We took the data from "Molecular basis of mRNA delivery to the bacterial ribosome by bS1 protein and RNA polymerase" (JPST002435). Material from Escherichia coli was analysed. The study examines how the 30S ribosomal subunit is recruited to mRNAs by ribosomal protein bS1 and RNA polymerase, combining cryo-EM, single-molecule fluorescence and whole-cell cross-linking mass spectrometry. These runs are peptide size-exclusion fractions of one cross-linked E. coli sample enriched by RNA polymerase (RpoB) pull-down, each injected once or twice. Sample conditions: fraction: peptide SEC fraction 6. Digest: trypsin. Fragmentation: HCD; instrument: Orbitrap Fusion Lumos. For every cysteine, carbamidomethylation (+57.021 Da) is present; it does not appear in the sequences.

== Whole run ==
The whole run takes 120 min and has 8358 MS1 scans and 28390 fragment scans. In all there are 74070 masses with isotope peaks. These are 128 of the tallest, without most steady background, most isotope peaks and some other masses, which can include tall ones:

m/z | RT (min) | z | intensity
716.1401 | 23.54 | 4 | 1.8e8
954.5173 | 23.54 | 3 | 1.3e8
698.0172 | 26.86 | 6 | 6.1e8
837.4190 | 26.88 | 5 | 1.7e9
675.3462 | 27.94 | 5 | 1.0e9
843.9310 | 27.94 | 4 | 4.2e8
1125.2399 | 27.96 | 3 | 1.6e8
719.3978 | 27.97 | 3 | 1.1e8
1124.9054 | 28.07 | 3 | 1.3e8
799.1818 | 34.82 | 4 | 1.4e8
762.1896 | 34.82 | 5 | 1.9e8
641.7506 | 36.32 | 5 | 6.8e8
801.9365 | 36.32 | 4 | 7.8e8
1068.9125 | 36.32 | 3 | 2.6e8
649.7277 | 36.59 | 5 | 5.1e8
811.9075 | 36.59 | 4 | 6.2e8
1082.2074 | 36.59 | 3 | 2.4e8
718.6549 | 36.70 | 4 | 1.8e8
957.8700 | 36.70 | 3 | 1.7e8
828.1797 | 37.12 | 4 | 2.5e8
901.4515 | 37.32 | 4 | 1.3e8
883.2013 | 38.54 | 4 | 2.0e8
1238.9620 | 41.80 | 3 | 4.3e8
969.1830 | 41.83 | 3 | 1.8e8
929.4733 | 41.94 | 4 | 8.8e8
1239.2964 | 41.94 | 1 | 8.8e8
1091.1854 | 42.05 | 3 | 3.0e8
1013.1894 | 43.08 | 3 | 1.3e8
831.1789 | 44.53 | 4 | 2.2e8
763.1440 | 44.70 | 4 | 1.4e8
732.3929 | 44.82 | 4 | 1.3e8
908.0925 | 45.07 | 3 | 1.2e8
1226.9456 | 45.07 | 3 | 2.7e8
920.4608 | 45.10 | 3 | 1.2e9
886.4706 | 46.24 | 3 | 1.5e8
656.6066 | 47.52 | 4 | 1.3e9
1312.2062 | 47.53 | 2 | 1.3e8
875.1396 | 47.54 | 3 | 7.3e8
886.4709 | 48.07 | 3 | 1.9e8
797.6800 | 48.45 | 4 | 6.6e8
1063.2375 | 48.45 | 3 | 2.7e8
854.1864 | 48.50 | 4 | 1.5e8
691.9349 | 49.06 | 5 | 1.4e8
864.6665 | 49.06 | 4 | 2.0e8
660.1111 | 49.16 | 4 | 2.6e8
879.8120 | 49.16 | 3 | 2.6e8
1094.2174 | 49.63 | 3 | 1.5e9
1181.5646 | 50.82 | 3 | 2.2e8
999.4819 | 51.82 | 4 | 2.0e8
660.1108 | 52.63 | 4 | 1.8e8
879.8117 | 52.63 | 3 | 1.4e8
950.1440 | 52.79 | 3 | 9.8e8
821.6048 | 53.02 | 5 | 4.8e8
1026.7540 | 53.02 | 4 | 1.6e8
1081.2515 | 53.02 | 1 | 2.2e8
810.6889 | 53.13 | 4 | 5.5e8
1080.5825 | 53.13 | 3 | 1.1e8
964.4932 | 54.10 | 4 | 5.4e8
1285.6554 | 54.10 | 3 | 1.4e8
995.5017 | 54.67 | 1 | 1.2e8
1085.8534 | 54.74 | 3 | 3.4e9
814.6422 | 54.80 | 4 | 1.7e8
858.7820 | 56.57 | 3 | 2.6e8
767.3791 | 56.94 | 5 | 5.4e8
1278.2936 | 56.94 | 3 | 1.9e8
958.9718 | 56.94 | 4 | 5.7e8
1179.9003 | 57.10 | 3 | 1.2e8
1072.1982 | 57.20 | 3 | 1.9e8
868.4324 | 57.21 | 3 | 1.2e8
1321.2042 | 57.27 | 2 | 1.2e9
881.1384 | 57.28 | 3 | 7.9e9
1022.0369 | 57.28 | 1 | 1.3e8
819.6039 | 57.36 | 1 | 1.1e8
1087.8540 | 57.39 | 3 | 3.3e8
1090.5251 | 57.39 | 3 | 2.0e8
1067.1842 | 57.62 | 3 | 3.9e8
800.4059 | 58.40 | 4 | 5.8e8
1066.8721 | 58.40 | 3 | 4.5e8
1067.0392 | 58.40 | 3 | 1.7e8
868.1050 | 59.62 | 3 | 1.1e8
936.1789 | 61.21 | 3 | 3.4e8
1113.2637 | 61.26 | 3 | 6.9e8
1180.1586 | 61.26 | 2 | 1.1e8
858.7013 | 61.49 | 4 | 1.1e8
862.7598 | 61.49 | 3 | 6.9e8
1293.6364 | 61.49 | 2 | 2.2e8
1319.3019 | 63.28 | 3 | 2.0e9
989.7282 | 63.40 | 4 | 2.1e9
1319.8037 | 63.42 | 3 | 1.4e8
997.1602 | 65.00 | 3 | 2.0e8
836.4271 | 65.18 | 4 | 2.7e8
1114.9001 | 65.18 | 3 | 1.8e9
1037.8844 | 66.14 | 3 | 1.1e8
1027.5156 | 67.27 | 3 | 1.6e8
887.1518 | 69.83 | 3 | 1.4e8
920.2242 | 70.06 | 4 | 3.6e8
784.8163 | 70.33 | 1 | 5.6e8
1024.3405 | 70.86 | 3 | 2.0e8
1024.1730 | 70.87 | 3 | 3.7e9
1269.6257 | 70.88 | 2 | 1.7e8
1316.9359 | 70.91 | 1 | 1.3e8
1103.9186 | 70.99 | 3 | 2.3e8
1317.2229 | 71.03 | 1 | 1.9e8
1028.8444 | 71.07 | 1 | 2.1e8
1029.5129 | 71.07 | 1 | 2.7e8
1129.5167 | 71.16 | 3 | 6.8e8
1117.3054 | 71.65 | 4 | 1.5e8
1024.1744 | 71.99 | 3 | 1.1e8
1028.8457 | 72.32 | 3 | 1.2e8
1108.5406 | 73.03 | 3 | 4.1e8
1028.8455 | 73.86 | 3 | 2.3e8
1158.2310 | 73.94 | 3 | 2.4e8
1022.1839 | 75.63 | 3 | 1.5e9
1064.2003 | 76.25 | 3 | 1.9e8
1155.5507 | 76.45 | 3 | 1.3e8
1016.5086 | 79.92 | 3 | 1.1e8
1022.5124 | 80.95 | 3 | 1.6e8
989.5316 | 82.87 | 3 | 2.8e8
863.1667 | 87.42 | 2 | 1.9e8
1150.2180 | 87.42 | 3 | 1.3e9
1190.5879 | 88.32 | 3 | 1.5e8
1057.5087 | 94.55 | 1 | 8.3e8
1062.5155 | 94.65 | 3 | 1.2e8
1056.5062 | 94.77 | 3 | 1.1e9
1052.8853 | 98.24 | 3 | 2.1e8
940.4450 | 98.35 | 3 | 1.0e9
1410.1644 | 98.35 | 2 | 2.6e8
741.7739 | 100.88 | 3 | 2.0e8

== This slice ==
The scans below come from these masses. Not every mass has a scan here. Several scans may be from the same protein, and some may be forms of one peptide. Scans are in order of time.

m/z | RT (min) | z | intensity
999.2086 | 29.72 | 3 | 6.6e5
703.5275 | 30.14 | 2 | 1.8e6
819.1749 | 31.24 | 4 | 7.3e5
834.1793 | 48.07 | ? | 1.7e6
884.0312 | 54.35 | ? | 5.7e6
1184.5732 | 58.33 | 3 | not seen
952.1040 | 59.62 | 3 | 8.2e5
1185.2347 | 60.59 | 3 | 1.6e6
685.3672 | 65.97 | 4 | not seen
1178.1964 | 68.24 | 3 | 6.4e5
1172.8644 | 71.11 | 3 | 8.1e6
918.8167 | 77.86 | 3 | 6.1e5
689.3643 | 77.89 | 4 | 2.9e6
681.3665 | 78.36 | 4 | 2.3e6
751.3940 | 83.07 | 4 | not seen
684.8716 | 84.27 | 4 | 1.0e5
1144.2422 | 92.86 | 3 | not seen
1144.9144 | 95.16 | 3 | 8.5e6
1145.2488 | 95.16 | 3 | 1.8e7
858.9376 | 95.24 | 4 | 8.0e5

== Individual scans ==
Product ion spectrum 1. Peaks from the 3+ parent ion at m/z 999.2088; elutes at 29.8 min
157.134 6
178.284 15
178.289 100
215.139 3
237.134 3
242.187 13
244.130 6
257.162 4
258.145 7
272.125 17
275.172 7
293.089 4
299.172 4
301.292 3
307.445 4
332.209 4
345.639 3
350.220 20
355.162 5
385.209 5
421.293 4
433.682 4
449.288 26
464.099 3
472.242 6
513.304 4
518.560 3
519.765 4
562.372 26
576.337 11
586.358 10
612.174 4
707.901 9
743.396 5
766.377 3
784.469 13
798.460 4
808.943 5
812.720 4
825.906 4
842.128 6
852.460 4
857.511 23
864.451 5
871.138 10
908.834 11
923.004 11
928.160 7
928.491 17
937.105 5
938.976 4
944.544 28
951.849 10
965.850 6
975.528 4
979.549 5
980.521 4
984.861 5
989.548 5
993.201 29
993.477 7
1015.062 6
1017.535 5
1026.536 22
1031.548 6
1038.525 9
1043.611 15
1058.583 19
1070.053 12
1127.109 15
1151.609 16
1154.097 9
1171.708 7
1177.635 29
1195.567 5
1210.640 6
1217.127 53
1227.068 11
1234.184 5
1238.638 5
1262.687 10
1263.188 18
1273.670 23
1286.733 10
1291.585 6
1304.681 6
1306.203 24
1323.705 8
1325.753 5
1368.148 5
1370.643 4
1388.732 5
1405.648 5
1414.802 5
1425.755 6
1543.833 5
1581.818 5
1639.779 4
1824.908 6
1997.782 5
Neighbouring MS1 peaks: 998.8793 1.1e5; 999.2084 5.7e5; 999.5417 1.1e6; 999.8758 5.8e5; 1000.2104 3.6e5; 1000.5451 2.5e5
Ranked matches:
#1 AAELSGLTHSAISTIEQDKVSPAISTLQK (99%)
From: HTH-type transcriptional regulator PuuR (puuR, P0A9U6)
Peak labels:
275.172: y2
576.337: y5
857.511: y8
944.544: y9
1043.611: y10
1171.708: y11
586.358: y11^2
1286.733: y12
1414.802: y13
707.901: y13^2
1543.833: y14
923.004: y17^2
979.549: y18^2
1015.062: y19^2
1058.583: y20^2
1127.109: y21^2
1177.635: y22^2
1234.184: y23^2
1262.687: y24^2
1306.203: y25^2
908.834: y26^3
951.849: y27^3
975.528: y28^3
272.125: b3
385.209: b4
472.242: b5
743.396: b8
1038.525: b11
519.765: b11^2
1151.609: b12
1238.638: b13
1581.818: b16
1824.908: b18
1026.536: b20^2
1070.053: b21^2
1154.097: b23^2
1210.640: b24^2
1304.681: b26^2
257.162: y2-H2O
258.145: y2-NH3
513.304: y10-H2O^2
1017.535: b20-H2O^2
244.130: a3
993.201: precursor-H2O^3
215.139: LT internal
1263.188: y24^2 13C
Another precursor seems to contribute: VLHVIPQEYAIDYQEGIKNPVGLSGVR, charge 3, m/z 998.88; its peaks: b3 350.220, b4 449.288, b5 562.372, y8 784.469, y13 1325.753

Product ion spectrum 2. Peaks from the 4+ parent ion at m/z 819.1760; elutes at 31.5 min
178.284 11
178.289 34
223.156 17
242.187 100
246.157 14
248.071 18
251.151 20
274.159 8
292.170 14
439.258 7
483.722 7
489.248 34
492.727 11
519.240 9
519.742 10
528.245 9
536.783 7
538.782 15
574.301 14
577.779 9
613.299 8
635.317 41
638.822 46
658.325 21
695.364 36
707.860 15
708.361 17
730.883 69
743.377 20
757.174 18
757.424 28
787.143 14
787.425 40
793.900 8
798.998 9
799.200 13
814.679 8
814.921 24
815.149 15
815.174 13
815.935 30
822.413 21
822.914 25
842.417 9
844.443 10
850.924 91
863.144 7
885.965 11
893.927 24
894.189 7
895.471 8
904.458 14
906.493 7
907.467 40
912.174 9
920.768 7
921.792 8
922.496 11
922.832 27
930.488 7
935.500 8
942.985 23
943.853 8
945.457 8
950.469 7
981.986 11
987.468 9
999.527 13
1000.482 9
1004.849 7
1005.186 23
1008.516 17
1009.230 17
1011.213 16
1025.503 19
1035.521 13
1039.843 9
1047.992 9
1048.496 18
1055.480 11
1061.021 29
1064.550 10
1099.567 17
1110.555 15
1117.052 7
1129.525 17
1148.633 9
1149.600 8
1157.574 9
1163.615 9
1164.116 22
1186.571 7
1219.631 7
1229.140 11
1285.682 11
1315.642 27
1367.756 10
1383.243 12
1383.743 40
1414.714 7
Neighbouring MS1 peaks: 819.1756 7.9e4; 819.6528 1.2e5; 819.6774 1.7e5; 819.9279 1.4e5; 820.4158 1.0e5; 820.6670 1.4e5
Ranked matches:
#1 HIEYSLPHVAELALGGTAVGTGLNTHPEYAR (99%)
From: Fumarate hydratase class II (fumC, Q8X769)
Peak labels:
246.157: y2
635.317: y5
987.468: y8
1157.574: y10
1315.642: y12
658.325: y12^2
1414.714: y13
707.860: y13^2
793.900: y15^2
822.413: y16^2
850.924: y17^2
907.467: y18^2
942.985: y19^2
999.527: y20^2
1099.567: y22^2
251.151: b2
743.377: b6
489.248: b8^2
538.782: b9^2
574.301: b10^2
638.822: b11^2
695.364: b12^2
730.883: b13^2
787.425: b14^2
815.935: b15^2
844.443: b16^2
930.488: b18^2
842.417: y17-NH3^2
885.965: b17-H2O^2
223.156: a2
814.679: precursor-H2O^4
814.921: precursor-NH3^4
708.361: y13^2 13C
815.174: precursor-NH3^4 13C
822.914: y16^2 13C

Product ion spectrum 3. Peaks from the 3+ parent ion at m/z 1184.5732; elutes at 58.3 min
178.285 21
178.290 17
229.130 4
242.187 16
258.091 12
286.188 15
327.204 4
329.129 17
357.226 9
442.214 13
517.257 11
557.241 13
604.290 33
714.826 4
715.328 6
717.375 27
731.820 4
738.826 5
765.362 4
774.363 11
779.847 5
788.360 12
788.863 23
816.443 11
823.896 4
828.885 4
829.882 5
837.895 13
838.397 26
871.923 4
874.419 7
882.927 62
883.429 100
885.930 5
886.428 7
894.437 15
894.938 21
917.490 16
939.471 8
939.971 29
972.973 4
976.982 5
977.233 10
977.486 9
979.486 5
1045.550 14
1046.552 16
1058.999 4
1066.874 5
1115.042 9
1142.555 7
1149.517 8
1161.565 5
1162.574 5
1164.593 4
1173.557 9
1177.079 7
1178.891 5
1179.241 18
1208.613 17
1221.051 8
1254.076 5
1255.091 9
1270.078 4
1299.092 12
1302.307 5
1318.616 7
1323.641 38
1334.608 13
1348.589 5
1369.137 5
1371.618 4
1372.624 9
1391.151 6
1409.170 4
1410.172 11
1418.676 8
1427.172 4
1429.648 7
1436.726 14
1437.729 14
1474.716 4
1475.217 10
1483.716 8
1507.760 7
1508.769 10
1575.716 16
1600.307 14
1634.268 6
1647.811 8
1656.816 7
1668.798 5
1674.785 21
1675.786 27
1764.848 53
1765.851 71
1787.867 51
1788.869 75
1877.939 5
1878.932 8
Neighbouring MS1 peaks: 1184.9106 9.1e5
Ranked matches:
#1 VNLIGEHTDYNDGFVLPCAIDYQTVISCAPR(+14.02) (90%)
From: Galactokinase (galK, P0A6T4)
Peak labels:
286.188: y2
357.226: y3
517.257: y4
604.290: y5
717.375: y6
816.443: y7
917.490: y8
1045.550: y9
1208.613: y10
1323.641: y11
1436.726: y12
1507.760: y13
1764.848: y15
882.927: y15^2
1877.939: y16
939.471: y16^2
327.204: b3
979.486: b9
1142.555: b10
1371.618: b12
714.826: b13^2
1575.716: b14
788.360: b14^2
1674.785: b15
837.895: b15^2
1787.867: b16
894.437: b16^2
1115.042: b20^2
1254.076: b22^2
1474.716: b26^2
874.419: y15-NH3^2
779.847: b14-NH3^2
828.885: b15-H2O^2
885.930: b16-NH3^2
1409.170: b25-H2O^2
1178.891: precursor-NH3^3
329.129: PCA internal
442.214: LPCA internal
557.241: PCAID internal
715.328: b13^2 13C
883.429: y15^2 13C
886.428: b16-NH3^2 13C
894.938: b16^2 13C
1046.552: y9 13C
1437.729: y12 13C
1475.217: b26^2 13C
1508.769: y13 13C
1675.786: b15 13C
1765.851: y15 13C
1788.869: b16 13C
1878.932: y16 13C

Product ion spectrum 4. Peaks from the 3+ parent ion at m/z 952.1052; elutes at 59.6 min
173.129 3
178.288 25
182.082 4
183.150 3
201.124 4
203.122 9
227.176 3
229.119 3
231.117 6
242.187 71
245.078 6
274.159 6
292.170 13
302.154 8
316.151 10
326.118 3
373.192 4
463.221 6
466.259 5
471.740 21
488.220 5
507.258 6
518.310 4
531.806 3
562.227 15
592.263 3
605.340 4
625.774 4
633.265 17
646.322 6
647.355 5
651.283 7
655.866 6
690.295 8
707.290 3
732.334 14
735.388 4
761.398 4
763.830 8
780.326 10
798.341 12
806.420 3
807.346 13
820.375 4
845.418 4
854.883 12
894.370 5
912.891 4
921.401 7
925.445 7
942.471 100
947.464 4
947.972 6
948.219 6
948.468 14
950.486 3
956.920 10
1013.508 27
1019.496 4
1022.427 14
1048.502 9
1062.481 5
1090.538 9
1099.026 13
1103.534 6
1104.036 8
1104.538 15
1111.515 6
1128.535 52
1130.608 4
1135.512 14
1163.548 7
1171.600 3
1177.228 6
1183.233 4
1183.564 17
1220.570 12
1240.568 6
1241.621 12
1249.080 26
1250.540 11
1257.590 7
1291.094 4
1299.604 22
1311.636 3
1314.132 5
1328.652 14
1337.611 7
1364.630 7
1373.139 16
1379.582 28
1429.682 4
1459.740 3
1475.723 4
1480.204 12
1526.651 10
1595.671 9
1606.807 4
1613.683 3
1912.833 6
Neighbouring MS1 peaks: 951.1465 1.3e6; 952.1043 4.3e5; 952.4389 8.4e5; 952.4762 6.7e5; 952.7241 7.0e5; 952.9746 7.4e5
Ranked matches:
#1 VMAADYENQLDEFSLDAPIVAHENY (99%)
From: Galactokinase (galK, P0A6T4)
Peak labels:
182.082: y1
562.227: y4
633.265: y5
732.334: y6
845.418: y7
942.471: y8
471.740: y8^2
1013.508: y9
507.258: y9^2
1128.535: y10
1241.621: y11
1328.652: y12
1475.723: y13
231.117: b2
302.154: b3
373.192: b4
488.220: b5
651.283: b6
780.326: b7
894.370: b8
1022.427: b9
1135.512: b10
1250.540: b11
1379.582: b12
1526.651: b13
1613.683: b14
1912.833: b17
925.445: y8-NH3
463.221: y8-NH3^2
1111.515: y10-NH3
1311.636: y12-NH3
1595.671: b14-H2O
203.122: a2
274.159: a3
173.129: SL-CO internal
201.124: SL internal
229.119: LD internal
245.078: DE internal
316.151: SLD internal
518.310: PIVAH internal
647.355: PIVAHE internal

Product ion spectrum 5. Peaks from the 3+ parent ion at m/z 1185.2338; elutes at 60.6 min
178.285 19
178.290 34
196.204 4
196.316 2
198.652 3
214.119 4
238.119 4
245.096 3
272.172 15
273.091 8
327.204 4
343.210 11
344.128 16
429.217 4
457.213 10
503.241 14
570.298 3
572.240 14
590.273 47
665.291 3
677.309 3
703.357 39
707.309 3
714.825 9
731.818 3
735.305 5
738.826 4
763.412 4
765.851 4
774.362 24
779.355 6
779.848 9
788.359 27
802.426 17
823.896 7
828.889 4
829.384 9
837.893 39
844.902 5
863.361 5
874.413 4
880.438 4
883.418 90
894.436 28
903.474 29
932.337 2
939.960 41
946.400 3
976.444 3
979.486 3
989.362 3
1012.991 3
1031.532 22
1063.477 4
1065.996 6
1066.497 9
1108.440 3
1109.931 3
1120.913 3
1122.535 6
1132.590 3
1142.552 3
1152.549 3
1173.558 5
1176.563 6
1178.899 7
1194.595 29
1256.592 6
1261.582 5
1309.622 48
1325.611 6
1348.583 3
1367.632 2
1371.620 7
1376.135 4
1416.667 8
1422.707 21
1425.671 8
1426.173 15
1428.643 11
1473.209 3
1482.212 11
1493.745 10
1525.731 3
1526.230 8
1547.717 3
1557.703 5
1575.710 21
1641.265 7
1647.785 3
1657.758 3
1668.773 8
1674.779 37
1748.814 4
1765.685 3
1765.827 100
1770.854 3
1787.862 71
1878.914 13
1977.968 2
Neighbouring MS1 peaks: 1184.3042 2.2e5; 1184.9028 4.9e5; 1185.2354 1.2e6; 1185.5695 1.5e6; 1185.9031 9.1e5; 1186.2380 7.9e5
Relative to scan 3, the neutral mass is about 1.98 Da heavier. Shared peaks include that scan's b12, b13^2, b14, b14^2, b15, b15^2, b16 and b16^2.
Ranked matches:
#1 VNLIGEHTDYNDGFVLP(+15.99)CAIDYQTVISCAPR (90%)
From: Galactokinase (galK, P0A6T4)
Peak labels:
272.172: y2
343.210: y3
503.241: y4
590.273: y5
703.357: y6
802.426: y7
903.474: y8
1031.532: y9
1194.595: y10
1309.622: y11
1422.707: y12
1493.745: y13
1557.703: y27^2
214.119: b2
327.204: b3
763.412: b7
979.486: b9
1142.552: b10
1256.592: b11
1371.620: b12
1428.643: b13
714.825: b13^2
1575.710: b14
788.359: b14^2
1674.779: b15
837.893: b15^2
1787.862: b16
894.436: b16^2
1066.497: b19^2
1426.173: b25^2
1526.230: b27^2
1748.814: y15-H2O
677.309: b12-H2O^2
779.355: b14-H2O^2
779.848: b14-NH3^2
1657.758: b15-NH3
828.889: b15-H2O^2
829.384: b15-NH3^2
1367.632: b24-H2O^2
1547.717: a14

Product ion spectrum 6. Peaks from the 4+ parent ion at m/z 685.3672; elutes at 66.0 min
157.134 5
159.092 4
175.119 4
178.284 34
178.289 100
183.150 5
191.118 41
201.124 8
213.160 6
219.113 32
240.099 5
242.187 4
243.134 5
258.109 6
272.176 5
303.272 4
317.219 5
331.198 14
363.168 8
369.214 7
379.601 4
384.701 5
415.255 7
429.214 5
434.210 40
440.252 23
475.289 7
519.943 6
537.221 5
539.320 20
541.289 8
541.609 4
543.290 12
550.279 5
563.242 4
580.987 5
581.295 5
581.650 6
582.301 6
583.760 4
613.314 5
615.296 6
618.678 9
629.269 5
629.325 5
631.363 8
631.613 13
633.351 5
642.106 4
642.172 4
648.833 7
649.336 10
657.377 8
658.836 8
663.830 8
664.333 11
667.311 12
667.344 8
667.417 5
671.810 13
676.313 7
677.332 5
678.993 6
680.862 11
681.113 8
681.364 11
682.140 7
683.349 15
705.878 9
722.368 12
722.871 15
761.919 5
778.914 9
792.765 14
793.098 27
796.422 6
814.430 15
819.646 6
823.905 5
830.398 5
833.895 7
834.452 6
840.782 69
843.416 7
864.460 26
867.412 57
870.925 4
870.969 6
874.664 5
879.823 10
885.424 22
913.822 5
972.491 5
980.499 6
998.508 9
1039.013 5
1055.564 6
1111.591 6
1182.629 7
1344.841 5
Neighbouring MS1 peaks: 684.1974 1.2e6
Ranked matches:
#1 FAGSPLGHEFTSLVLALLW(+15.99)TGGHPSK (40%)
#2 something unlisted (60%)
From: Alkyl hydroperoxide reductase subunit F (ahpF, P35340), if the peptide is right
Peak labels:
331.198: y3
582.301: y6
683.349: y7
885.424: y8
998.508: y9
1111.591: y10
1182.629: y11
792.765: y22^3
840.782: y24^3
864.460: y25^3
219.113: b2
363.168: b4
722.368: b14^2
778.914: b15^2
814.430: b16^2
870.969: b17^2
867.412: y8-H2O
434.210: y8-H2O^2
980.499: y9-H2O
663.830: b13-H2O^2
191.118: a2
680.862: precursor-H2O^4
681.113: precursor-NH3^4
201.124: SL internal
213.160: LV internal
159.092: Imm-W
664.333: b13-H2O^2 13C
681.364: precursor-NH3^4 13C
722.871: b14^2 13C
793.098: y22^3 13C

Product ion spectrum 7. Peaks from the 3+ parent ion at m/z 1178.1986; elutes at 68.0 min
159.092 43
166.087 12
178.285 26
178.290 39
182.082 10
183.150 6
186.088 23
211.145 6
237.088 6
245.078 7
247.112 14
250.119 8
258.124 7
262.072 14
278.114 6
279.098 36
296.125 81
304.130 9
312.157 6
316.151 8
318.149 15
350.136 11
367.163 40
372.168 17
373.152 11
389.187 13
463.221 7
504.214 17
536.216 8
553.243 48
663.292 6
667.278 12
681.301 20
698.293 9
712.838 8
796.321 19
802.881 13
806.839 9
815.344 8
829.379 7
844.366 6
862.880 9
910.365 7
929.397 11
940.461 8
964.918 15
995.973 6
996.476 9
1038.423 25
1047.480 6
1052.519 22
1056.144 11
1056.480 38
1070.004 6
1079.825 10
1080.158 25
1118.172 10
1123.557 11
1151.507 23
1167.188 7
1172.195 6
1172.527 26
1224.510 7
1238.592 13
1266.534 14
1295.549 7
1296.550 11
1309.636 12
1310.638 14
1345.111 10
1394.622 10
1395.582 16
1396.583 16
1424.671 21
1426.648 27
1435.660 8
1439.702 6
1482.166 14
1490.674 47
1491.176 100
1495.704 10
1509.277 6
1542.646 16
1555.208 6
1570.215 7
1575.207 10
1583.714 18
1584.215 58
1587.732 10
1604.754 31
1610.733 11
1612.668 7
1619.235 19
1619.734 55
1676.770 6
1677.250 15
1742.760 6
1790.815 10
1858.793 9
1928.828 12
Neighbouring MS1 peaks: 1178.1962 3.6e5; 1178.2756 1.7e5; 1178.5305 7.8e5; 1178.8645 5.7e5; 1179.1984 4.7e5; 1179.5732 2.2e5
Ranked matches:
#1 VM(+15.99)AADYENQLDEFSLDAPIVAHENYQWANY (99%)
From: Galactokinase (galK, P0A6T4)
Peak labels:
182.082: y1
296.125: y2
367.163: y3
553.243: y4
681.301: y5
844.366: y6
1224.510: y9
1295.549: y10
1394.622: y11
1604.754: y13
802.881: y13^2
1790.815: y15
995.973: y17^2
247.112: b2
318.149: b3
389.187: b4
504.214: b5
667.278: b6
796.321: b7
910.365: b8
1038.423: b9
1151.507: b10
1266.534: b11
1395.582: b12
1542.646: b13
1742.760: b15
1928.828: b17
1345.111: b24^2
1426.648: b25^2
1490.674: b26^2
1583.714: b27^2
1619.235: b28^2
278.114: y2-H2O
279.098: y2-NH3
350.136: y3-NH3
536.216: y4-NH3
1587.732: y13-NH3
1482.166: b26-NH3^2
1575.207: b27-NH3^2
1610.733: b28-NH3^2
1172.195: precursor-H2O^3
1172.527: precursor-NH3^3
183.150: PI-CO internal
186.088: AN internal
211.145: PI internal
245.078: DE internal
258.124: WA internal
316.151: SLD internal
372.168: WAN internal
463.221: FSLD internal
159.092: Imm-W
996.476: y17^2 13C
1296.550: y10 13C
1396.583: b12 13C
1491.176: b26^2 13C
1584.215: b27^2 13C
1619.734: b28^2 13C

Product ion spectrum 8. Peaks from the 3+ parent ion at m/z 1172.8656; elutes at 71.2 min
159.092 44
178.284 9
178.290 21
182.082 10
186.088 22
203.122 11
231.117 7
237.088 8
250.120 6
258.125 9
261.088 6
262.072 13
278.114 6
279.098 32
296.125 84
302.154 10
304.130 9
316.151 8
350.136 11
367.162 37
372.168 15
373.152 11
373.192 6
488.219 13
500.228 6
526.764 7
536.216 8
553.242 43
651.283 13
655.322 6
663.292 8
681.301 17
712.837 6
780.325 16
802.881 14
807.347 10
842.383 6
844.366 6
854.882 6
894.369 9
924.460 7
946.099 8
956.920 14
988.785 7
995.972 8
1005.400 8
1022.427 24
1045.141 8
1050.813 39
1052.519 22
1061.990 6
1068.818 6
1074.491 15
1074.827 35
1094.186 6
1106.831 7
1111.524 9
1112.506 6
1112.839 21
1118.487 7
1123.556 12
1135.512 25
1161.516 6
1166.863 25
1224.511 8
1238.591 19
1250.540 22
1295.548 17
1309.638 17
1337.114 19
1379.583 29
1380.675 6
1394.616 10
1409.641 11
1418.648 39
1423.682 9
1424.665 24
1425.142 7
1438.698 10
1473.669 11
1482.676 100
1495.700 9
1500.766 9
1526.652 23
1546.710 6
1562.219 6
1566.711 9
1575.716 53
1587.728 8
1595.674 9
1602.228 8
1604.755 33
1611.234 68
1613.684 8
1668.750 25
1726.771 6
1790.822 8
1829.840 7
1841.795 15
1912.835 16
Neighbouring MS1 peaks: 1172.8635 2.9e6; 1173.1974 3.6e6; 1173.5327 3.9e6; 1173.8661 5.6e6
Against scan 7, the neutral mass is about 16.00 Da lighter. Shared peaks include scan 7's y6, y9, y10, y11, y13, y13^2, y15 and y17^2. Shifted by that mass: that scan's b2 to 231.117, b3 to 302.154, b4 to 373.192, b5 to 488.219, b6 to 651.283.
Ranked matches:
#1 VMAADYENQLDEFSLDAPIVAHENYQWANY (99%)
From: Galactokinase (galK, P0A6T4)
Peak labels:
182.082: y1
296.125: y2
367.162: y3
553.242: y4
681.301: y5
844.366: y6
1224.511: y9
1295.548: y10
1394.616: y11
1604.755: y13
802.881: y13^2
1790.822: y15
995.972: y17^2
231.117: b2
302.154: b3
373.192: b4
488.219: b5
651.283: b6
780.325: b7
894.369: b8
1022.427: b9
1135.512: b10
1250.540: b11
1379.583: b12
1526.652: b13
1613.684: b14
1726.771: b15
1841.795: b16
1912.835: b17
1337.114: b24^2
1418.648: b25^2
1482.676: b26^2
1575.716: b27^2
1611.234: b28^2
278.114: y2-H2O
279.098: y2-NH3
350.136: y3-NH3
536.216: y4-NH3
1587.728: y13-NH3
1425.142: y24-NH3^2
1005.400: b9-NH3
1118.487: b10-NH3
1595.674: b14-H2O
1409.641: b25-H2O^2
1473.669: b26-H2O^2
1566.711: b27-H2O^2
1602.228: b28-H2O^2
203.122: a2
1166.863: precursor-H2O^3
186.088: AN internal
258.125: WA internal
316.151: SLD internal
372.168: WAN internal
500.228: QWAN internal
159.092: Imm-W

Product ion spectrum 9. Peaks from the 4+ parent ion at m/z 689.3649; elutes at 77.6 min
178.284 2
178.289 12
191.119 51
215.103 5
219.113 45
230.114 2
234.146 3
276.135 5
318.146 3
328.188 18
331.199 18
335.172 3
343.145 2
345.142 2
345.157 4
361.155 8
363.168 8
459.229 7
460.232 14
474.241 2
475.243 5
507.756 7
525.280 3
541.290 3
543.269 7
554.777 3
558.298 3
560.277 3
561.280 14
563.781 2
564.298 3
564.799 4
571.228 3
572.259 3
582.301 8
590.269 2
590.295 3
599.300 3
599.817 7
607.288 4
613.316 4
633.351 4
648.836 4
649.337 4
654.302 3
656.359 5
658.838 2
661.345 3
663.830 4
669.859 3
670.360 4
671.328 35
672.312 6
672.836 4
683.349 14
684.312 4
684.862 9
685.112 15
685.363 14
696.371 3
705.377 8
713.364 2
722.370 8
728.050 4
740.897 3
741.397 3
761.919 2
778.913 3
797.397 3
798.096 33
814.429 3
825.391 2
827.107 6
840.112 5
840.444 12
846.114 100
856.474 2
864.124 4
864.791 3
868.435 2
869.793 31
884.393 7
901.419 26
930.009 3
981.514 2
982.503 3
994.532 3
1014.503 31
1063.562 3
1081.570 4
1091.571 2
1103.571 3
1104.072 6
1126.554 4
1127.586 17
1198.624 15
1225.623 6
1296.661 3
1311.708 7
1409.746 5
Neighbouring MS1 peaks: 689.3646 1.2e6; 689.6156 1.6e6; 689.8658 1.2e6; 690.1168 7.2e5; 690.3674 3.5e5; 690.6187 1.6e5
Ranked matches:
#1 FAGSPLGHEFTSLVLALLW(+31.99)TGGHPSK (90%)
From: Alkyl hydroperoxide reductase subunit F (ahpF, P35340)
Peak labels:
234.146: y2
331.199: y3
525.280: y5
582.301: y6
683.349: y7
901.419: y8
1014.503: y9
507.756: y9^2
1127.586: y10
564.298: y10^2
1198.624: y11
599.817: y11^2
1311.708: y12
656.359: y12^2
856.474: y16^2
930.009: y17^2
994.532: y18^2
1091.571: y20^2
728.050: y20^3
798.096: y22^3
827.107: y23^3
846.114: y24^3
869.793: y25^3
219.113: b2
276.135: b3
363.168: b4
672.836: b13^2
722.370: b14^2
778.913: b15^2
814.429: b16^2
884.393: y8-NH3
345.157: b4-H2O
607.288: b12-H2O^2
663.830: b13-H2O^2
713.364: b14-H2O^2
191.119: a2
335.172: a4
684.862: precursor-H2O^4
685.112: precursor-NH3^4
564.799: y10^2 13C
685.363: precursor-NH3^4 13C

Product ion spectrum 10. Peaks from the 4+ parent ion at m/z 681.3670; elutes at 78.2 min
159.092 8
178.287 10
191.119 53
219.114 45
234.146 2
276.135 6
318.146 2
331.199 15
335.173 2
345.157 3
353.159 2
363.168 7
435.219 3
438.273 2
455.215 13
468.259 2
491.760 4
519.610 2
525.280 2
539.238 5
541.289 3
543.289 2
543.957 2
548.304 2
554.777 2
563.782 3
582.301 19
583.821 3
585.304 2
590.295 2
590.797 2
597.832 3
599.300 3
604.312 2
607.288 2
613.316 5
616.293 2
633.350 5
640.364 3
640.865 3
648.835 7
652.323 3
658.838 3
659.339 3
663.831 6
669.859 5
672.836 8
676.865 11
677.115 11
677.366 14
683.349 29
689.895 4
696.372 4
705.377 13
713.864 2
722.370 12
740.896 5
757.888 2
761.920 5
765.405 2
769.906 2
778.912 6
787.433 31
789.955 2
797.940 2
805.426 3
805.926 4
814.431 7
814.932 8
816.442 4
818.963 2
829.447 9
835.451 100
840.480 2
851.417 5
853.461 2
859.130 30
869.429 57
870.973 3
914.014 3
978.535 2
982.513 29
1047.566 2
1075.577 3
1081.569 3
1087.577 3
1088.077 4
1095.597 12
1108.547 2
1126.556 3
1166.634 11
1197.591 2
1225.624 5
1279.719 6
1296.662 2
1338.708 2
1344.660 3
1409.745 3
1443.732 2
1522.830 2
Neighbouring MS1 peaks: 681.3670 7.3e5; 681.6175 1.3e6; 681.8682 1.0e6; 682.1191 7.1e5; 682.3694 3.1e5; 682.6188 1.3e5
Compared with scan 9, the neutral mass is about 31.99 Da lighter. Recurring here: scan 9's b14^2, b15^2, b16^2, y2, y3, y5, y6 and y7. Shifted by that mass, divided by the ion's charge: scan 9's y8 to 869.429, y9 to 982.513, y9^2 to 491.760, y10 to 1095.597, y10^2 to 548.304.
Ranked matches:
#1 FAGSPLGHEFTSLVLALLWTGGHPSK (99%)
From: Alkyl hydroperoxide reductase subunit F (ahpF, P35340)
Peak labels:
234.146: y2
331.199: y3
468.259: y4
525.280: y5
582.301: y6
683.349: y7
869.429: y8
435.219: y8^2
982.513: y9
491.760: y9^2
1095.597: y10
548.304: y10^2
1166.634: y11
583.821: y11^2
1279.719: y12
640.364: y12^2
689.895: y13^2
789.955: y15^2
840.480: y16^2
914.014: y17^2
978.535: y18^2
1075.577: y20^2
787.433: y22^3
816.442: y23^3
835.451: y24^3
859.130: y25^3
219.114: b2
276.135: b3
363.168: b4
616.293: b12^2
1344.660: b13
672.836: b13^2
1443.732: b14
722.370: b14^2
778.912: b15^2
814.431: b16^2
870.973: b17^2
851.417: y8-H2O
345.157: b4-H2O
607.288: b12-H2O^2
663.831: b13-H2O^2
769.906: b15-H2O^2
805.426: b16-H2O^2
191.119: a2
335.173: a4
676.865: precursor-H2O^4
677.115: precursor-NH3^4
353.159: TGGH internal
159.092: Imm-W
640.865: y12^2 13C
677.366: precursor-NH3^4 13C
805.926: b16-H2O^2 13C
814.932: b16^2 13C

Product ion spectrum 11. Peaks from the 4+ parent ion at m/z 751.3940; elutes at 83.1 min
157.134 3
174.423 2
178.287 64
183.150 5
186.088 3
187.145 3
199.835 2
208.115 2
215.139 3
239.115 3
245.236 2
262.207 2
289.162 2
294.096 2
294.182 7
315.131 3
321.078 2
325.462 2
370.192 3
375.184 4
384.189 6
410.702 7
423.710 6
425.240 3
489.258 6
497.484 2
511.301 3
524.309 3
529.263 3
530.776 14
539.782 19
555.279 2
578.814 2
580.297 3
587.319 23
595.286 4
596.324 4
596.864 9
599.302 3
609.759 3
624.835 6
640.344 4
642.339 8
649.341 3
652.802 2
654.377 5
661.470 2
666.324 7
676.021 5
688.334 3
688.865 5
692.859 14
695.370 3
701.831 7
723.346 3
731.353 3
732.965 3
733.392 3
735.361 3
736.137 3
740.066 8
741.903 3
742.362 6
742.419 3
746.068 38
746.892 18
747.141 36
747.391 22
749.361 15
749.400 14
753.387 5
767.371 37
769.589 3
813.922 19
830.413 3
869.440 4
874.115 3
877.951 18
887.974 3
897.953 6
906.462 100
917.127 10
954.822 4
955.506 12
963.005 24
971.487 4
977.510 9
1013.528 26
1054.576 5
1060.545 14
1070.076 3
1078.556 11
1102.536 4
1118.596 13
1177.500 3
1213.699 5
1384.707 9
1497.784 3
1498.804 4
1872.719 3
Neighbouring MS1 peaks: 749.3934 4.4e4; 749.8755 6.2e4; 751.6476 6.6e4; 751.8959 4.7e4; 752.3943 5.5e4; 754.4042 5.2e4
Ranked matches:
#1 THLQDATPLTLGQEISGWVAMLEHNLK (99%)
From: Fumarate hydratase class II (fumC, Q8X769)
Peak labels:
511.301: y4
640.344: y5
955.506: y8
1054.576: y9
649.341: y11^2
1384.707: y12
692.859: y12^2
1497.784: y13
749.400: y13^2
813.922: y14^2
877.951: y15^2
906.462: y16^2
963.005: y17^2
642.339: y17^3
1013.528: y18^2
676.021: y18^3
1070.076: y19^2
1118.596: y20^2
746.068: y20^3
239.115: b2
595.286: b5
666.324: b6
767.371: b7
384.189: b7^2
977.510: b9
489.258: b9^2
1078.556: b10
539.782: b10^2
596.324: b11^2
624.835: b12^2
688.865: b13^2
753.387: b14^2
869.440: y15-NH3^2
897.953: y16-NH3^2
749.361: b7-H2O
375.184: b7-H2O^2
423.710: b8-H2O^2
1060.545: b10-H2O
530.776: b10-H2O^2
587.319: b11-H2O^2
746.892: precursor-H2O^4
747.141: precursor-NH3^4
186.088: GQ internal
187.145: LT-CO internal
215.139: LT internal
315.131: QDA internal
747.391: precursor-NH3^4 13C

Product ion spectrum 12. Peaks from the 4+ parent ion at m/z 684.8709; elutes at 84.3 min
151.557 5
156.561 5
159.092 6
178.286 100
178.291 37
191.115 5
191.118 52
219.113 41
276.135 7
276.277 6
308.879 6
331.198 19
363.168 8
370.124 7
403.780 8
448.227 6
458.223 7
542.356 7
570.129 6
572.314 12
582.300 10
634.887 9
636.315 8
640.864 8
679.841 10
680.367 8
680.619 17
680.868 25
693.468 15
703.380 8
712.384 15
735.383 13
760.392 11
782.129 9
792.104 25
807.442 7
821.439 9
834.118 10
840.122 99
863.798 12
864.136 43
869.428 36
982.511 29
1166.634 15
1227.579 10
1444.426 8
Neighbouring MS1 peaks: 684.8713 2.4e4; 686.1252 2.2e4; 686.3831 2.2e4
Ranked matches:
#1 FAGSPLGHE(+14.02)FTSLVLALLWTGGHPSK (35%)
#2 something unlisted (65%)
From: Alkyl hydroperoxide reductase subunit F (ahpF, P35340), if the peptide is right
Peak labels:
331.198: y3
582.300: y6
869.428: y8
982.511: y9
1166.634: y11
792.104: y22^3
840.122: y24^3
863.798: y25^3
219.113: b2
276.135: b3
363.168: b4
679.841: b13^2
821.439: b16^2
1227.579: b12-H2O
191.118: a2
680.367: precursor-H2O^4
680.619: precursor-NH3^4
159.092: Imm-W
680.868: precursor-NH3^4 13C

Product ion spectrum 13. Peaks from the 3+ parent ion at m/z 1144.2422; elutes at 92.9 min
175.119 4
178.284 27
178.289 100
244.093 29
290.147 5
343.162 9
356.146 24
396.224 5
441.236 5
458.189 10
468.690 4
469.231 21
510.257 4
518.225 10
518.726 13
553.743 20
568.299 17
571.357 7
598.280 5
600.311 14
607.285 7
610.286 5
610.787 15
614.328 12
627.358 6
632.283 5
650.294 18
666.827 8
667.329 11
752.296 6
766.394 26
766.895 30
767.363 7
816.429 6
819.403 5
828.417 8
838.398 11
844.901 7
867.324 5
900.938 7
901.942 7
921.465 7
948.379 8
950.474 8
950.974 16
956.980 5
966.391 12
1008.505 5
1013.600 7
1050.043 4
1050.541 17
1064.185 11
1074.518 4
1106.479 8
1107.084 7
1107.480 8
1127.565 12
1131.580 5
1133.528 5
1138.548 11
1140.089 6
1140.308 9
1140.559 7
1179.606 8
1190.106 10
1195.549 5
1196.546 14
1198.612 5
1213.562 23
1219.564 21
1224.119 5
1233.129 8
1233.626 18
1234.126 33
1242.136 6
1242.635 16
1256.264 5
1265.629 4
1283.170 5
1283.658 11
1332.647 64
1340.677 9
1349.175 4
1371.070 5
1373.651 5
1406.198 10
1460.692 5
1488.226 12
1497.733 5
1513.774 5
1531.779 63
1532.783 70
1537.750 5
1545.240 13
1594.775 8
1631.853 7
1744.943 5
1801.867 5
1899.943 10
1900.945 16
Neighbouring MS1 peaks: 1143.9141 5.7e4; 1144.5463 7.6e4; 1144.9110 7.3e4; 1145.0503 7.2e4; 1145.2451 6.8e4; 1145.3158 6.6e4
Ranked matches:
#1 M(+15.99)T(-18.01)GGGFGGCIVALIPEELVPAVQQAVAEQYEAK (35%)
#2 something unlisted (65%)
From: Galactokinase (galK, P0A6T4), if the peptide is right
Peak labels:
510.257: y4
767.363: y6
838.398: y7
469.231: y8^2
1008.505: y9
1531.779: y14
766.394: y14^2
1050.043: y19^2
1106.479: b12
1219.564: b13
1332.647: b14
1899.943: b19
1513.774: y14-H2O
356.146: PEE internal
396.224: PAVQ internal
568.299: PEELV internal
766.895: y14^2 13C
1107.480: b12 13C
1532.783: y14 13C
1900.945: b19 13C

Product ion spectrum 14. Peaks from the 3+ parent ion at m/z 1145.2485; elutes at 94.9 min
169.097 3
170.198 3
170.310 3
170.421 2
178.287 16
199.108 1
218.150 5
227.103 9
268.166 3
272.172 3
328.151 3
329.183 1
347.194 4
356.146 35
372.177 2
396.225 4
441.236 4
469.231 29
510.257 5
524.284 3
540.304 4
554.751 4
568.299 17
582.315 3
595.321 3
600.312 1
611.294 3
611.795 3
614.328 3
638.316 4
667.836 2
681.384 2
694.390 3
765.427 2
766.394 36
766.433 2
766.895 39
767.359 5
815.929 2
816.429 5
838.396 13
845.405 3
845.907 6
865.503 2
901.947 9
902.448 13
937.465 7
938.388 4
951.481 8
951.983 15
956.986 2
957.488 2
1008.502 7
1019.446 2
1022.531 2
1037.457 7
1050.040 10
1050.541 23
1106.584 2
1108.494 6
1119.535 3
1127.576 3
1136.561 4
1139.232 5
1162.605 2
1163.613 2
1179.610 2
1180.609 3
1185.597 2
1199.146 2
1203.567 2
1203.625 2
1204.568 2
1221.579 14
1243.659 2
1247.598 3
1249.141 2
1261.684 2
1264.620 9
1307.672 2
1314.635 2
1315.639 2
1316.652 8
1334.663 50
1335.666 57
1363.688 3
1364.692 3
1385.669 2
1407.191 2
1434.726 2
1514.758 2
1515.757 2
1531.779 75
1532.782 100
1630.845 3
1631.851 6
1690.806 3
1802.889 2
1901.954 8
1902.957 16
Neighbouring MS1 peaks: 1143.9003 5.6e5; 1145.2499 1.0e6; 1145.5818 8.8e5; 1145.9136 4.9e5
Ranked matches:
#1 MTGGGFGGCIVALIPEELVPAVQQAVAEQYEAK via the M+1 peak (90%)
From: Galactokinase (galK, P0A6T4)
Peak labels:
218.150: y2
347.194: y3
510.257: y4
638.316: y5
767.359: y6
838.396: y7
937.465: y8
469.231: y8^2
1008.502: y9
1136.561: y10
1264.620: y11
1363.688: y12
1434.726: y13
1531.779: y14
766.394: y14^2
1630.845: y15
815.929: y15^2
1050.040: y19^2
1106.584: y20^2
938.388: b10
1037.457: b11
1108.494: b12
1221.579: b13
1334.663: b14
1802.889: b18
1901.954: b19
329.183: y3-H2O
1119.535: y10-NH3
1247.598: y11-NH3
1514.758: y14-NH3
1019.446: b11-H2O
1203.567: b13-H2O
1316.652: b14-H2O
1139.232: precursor-NH3^3
169.097: PA internal
199.108: PE-CO internal
227.103: PE internal
268.166: VPA internal
356.146: PEE internal
372.177: EEL internal
396.225: PAVQ internal
524.284: PAVQQ internal
568.299: PEELV internal
595.321: PAVQQA internal
766.895: y14^2 13C
816.429: y15^2 13C
1050.541: y19^2 13C
1204.568: b13-H2O 13C
1335.666: b14 13C
1364.692: y12 13C
1515.757: y14-NH3 13C
1532.782: y14 13C
1631.851: y15 13C
1902.957: b19 13C

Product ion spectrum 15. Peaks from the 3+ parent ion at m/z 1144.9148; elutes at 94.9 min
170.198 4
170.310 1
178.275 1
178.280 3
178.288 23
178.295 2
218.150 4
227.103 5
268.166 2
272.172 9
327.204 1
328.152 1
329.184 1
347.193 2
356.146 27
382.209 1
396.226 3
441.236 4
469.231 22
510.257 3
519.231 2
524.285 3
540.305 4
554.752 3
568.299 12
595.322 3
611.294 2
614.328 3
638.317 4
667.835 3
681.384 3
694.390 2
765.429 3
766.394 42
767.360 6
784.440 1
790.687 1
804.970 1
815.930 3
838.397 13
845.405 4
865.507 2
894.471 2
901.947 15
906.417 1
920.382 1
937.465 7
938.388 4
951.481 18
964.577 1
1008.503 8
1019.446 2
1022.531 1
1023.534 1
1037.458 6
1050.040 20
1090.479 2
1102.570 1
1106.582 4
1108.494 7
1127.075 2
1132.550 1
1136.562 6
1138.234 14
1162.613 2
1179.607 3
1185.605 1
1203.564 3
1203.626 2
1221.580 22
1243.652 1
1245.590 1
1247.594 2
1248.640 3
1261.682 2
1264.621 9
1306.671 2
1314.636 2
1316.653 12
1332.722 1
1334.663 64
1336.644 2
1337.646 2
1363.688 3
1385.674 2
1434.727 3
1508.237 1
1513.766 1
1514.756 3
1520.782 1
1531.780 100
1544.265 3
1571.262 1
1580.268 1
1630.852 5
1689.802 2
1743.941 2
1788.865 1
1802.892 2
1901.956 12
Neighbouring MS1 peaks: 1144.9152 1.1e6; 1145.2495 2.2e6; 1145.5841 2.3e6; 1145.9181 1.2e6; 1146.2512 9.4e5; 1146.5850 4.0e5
Ranked matches:
#1 MTGGGFGGCIVALIPEELVPAVQQAVAEQYEAK (99%)
From: Galactokinase (galK, P0A6T4)
Peak labels:
218.150: y2
347.193: y3
510.257: y4
638.317: y5
767.360: y6
838.397: y7
937.465: y8
1008.503: y9
1136.562: y10
1264.621: y11
1363.688: y12
1434.727: y13
1531.780: y14
766.394: y14^2
1630.852: y15
815.930: y15^2
1743.941: y16
1050.040: y19^2
1106.582: y20^2
938.388: b10
1037.458: b11
1108.494: b12
1221.580: b13
1334.663: b14
1689.802: b17
1802.892: b18
1901.956: b19
329.184: y3-H2O
1247.594: y11-NH3
1513.766: y14-H2O
1514.756: y14-NH3
920.382: b10-H2O
1019.446: b11-H2O
1090.479: b12-H2O
1203.564: b13-H2O
1316.653: b14-H2O
1306.671: a14
227.103: PE internal
268.166: VPA internal
356.146: PEE internal
396.226: PAVQ internal
469.231: IPEE internal
524.285: PAVQQ internal
568.299: PEELV internal
595.322: PAVQQA internal

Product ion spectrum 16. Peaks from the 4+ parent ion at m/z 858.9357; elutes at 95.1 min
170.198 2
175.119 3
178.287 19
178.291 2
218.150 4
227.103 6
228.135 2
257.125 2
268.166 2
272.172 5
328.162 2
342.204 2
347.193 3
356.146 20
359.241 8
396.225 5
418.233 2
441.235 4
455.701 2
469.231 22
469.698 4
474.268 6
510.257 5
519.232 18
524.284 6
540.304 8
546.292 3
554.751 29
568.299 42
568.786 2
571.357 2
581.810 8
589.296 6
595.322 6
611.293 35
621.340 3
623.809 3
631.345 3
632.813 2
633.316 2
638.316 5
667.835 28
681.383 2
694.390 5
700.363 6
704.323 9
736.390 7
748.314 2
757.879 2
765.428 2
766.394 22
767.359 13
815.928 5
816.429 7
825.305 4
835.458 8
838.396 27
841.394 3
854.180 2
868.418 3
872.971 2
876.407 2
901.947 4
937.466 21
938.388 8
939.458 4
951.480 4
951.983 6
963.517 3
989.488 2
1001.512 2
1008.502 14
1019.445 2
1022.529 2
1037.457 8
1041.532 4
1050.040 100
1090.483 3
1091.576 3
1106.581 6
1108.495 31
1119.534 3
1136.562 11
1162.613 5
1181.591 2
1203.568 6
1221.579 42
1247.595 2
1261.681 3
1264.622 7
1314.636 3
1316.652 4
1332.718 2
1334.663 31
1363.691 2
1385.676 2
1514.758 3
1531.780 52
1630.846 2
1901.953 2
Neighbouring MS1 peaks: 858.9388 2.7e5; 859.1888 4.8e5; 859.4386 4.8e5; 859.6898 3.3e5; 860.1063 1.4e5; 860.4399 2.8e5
Same neutral mass as scan 15, at another charge and at about the same time. Shared peaks include scan 15's y11, y12, y14, y14^2, y15, y15^2, y19^2 and y20^2.
Ranked matches:
#1 MTGGGFGGCIVALIPEELVPAVQQAVAEQYEAK (99%)
From: Galactokinase (galK, P0A6T4)
Peak labels:
218.150: y2
347.193: y3
510.257: y4
638.316: y5
767.359: y6
838.396: y7
937.466: y8
1008.502: y9
1136.562: y10
568.786: y10^2
1264.622: y11
632.813: y11^2
1363.691: y12
1531.780: y14
766.394: y14^2
1630.846: y15
815.928: y15^2
1001.512: y18^2
1050.040: y19^2
1106.581: y20^2
825.305: b9
938.388: b10
1037.457: b11
1108.495: b12
1221.579: b13
1334.663: b14
1901.953: b19
1119.534: y10-NH3
1247.595: y11-NH3
623.809: y11-H2O^2
1514.758: y14-NH3
757.879: y14-NH3^2
1041.532: y19-NH3^2
1019.445: b11-H2O
1090.483: b12-H2O
1203.568: b13-H2O
1316.652: b14-H2O
227.103: PE internal
228.135: VQ internal
257.125: QQ internal
268.166: VPA internal
328.162: QQA internal
342.204: ELV internal
356.146: PEE internal
396.225: PAVQ internal
469.231: IPEE internal
524.284: PAVQQ internal
568.299: PEELV internal
595.322: PAVQQA internal
633.316: y11^2 13C
816.429: y15^2 13C

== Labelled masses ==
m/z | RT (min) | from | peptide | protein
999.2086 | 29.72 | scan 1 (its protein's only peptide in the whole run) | AAELSGLTHSAISTIEQDKVSPAISTLQK | puuR (rests on one peptide)
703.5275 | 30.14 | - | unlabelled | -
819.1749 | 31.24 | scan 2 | HIEYSLPHVAELALGGTAVGTGLNTHPEYAR | fumC
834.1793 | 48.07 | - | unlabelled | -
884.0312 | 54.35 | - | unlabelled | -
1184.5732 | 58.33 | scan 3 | VNLIGEHTDYNDGFVLPCAIDYQTVISCAPR(+14.02) | galK
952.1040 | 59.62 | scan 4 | VMAADYENQLDEFSLDAPIVAHENY | galK
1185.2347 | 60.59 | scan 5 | VNLIGEHTDYNDGFVLP(+15.99)CAIDYQTVISCAPR | galK
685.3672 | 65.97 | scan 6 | FAGSPLGHEFTSLVLALLW(+15.99)TGGHPSK (only a guess) | ahpF, if the peptide is right
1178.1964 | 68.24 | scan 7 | VM(+15.99)AADYENQLDEFSLDAPIVAHENYQWANY | galK
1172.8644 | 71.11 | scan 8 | VMAADYENQLDEFSLDAPIVAHENYQWANY | galK
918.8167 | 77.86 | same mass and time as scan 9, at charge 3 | FAGSPLGHEFTSLVLALLW(+31.99)TGGHPSK | ahpF
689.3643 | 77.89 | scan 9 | FAGSPLGHEFTSLVLALLW(+31.99)TGGHPSK | ahpF
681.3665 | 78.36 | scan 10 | FAGSPLGHEFTSLVLALLWTGGHPSK | ahpF
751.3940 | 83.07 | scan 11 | THLQDATPLTLGQEISGWVAMLEHNLK | fumC
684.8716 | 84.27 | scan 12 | FAGSPLGHE(+14.02)FTSLVLALLWTGGHPSK (only a guess) | ahpF, if the peptide is right
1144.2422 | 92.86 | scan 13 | M(+15.99)T(-18.01)GGGFGGCIVALIPEELVPAVQQAVAEQYEAK (only a guess) | galK, if the peptide is right
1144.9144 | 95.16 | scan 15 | MTGGGFGGCIVALIPEELVPAVQQAVAEQYEAK | galK
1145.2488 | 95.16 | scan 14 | MTGGGFGGCIVALIPEELVPAVQQAVAEQYEAK via the M+1 peak | galK
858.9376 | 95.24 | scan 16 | MTGGGFGGCIVALIPEELVPAVQQAVAEQYEAK | galK

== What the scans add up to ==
- Scans 2 and 11: 2 peptides of Fumarate hydratase class II (fumC, Q8X769). These scans cover residues 187-244 of its 467 residues.
- Scans 3, 4, 5, 7, 8, 14, 15 and 16: 4 peptides of Galactokinase (galK, P0A6T4). These scans cover residues 29-59, 66-95 and 331-363 of its 382 residues. Scan 13 may belong here too.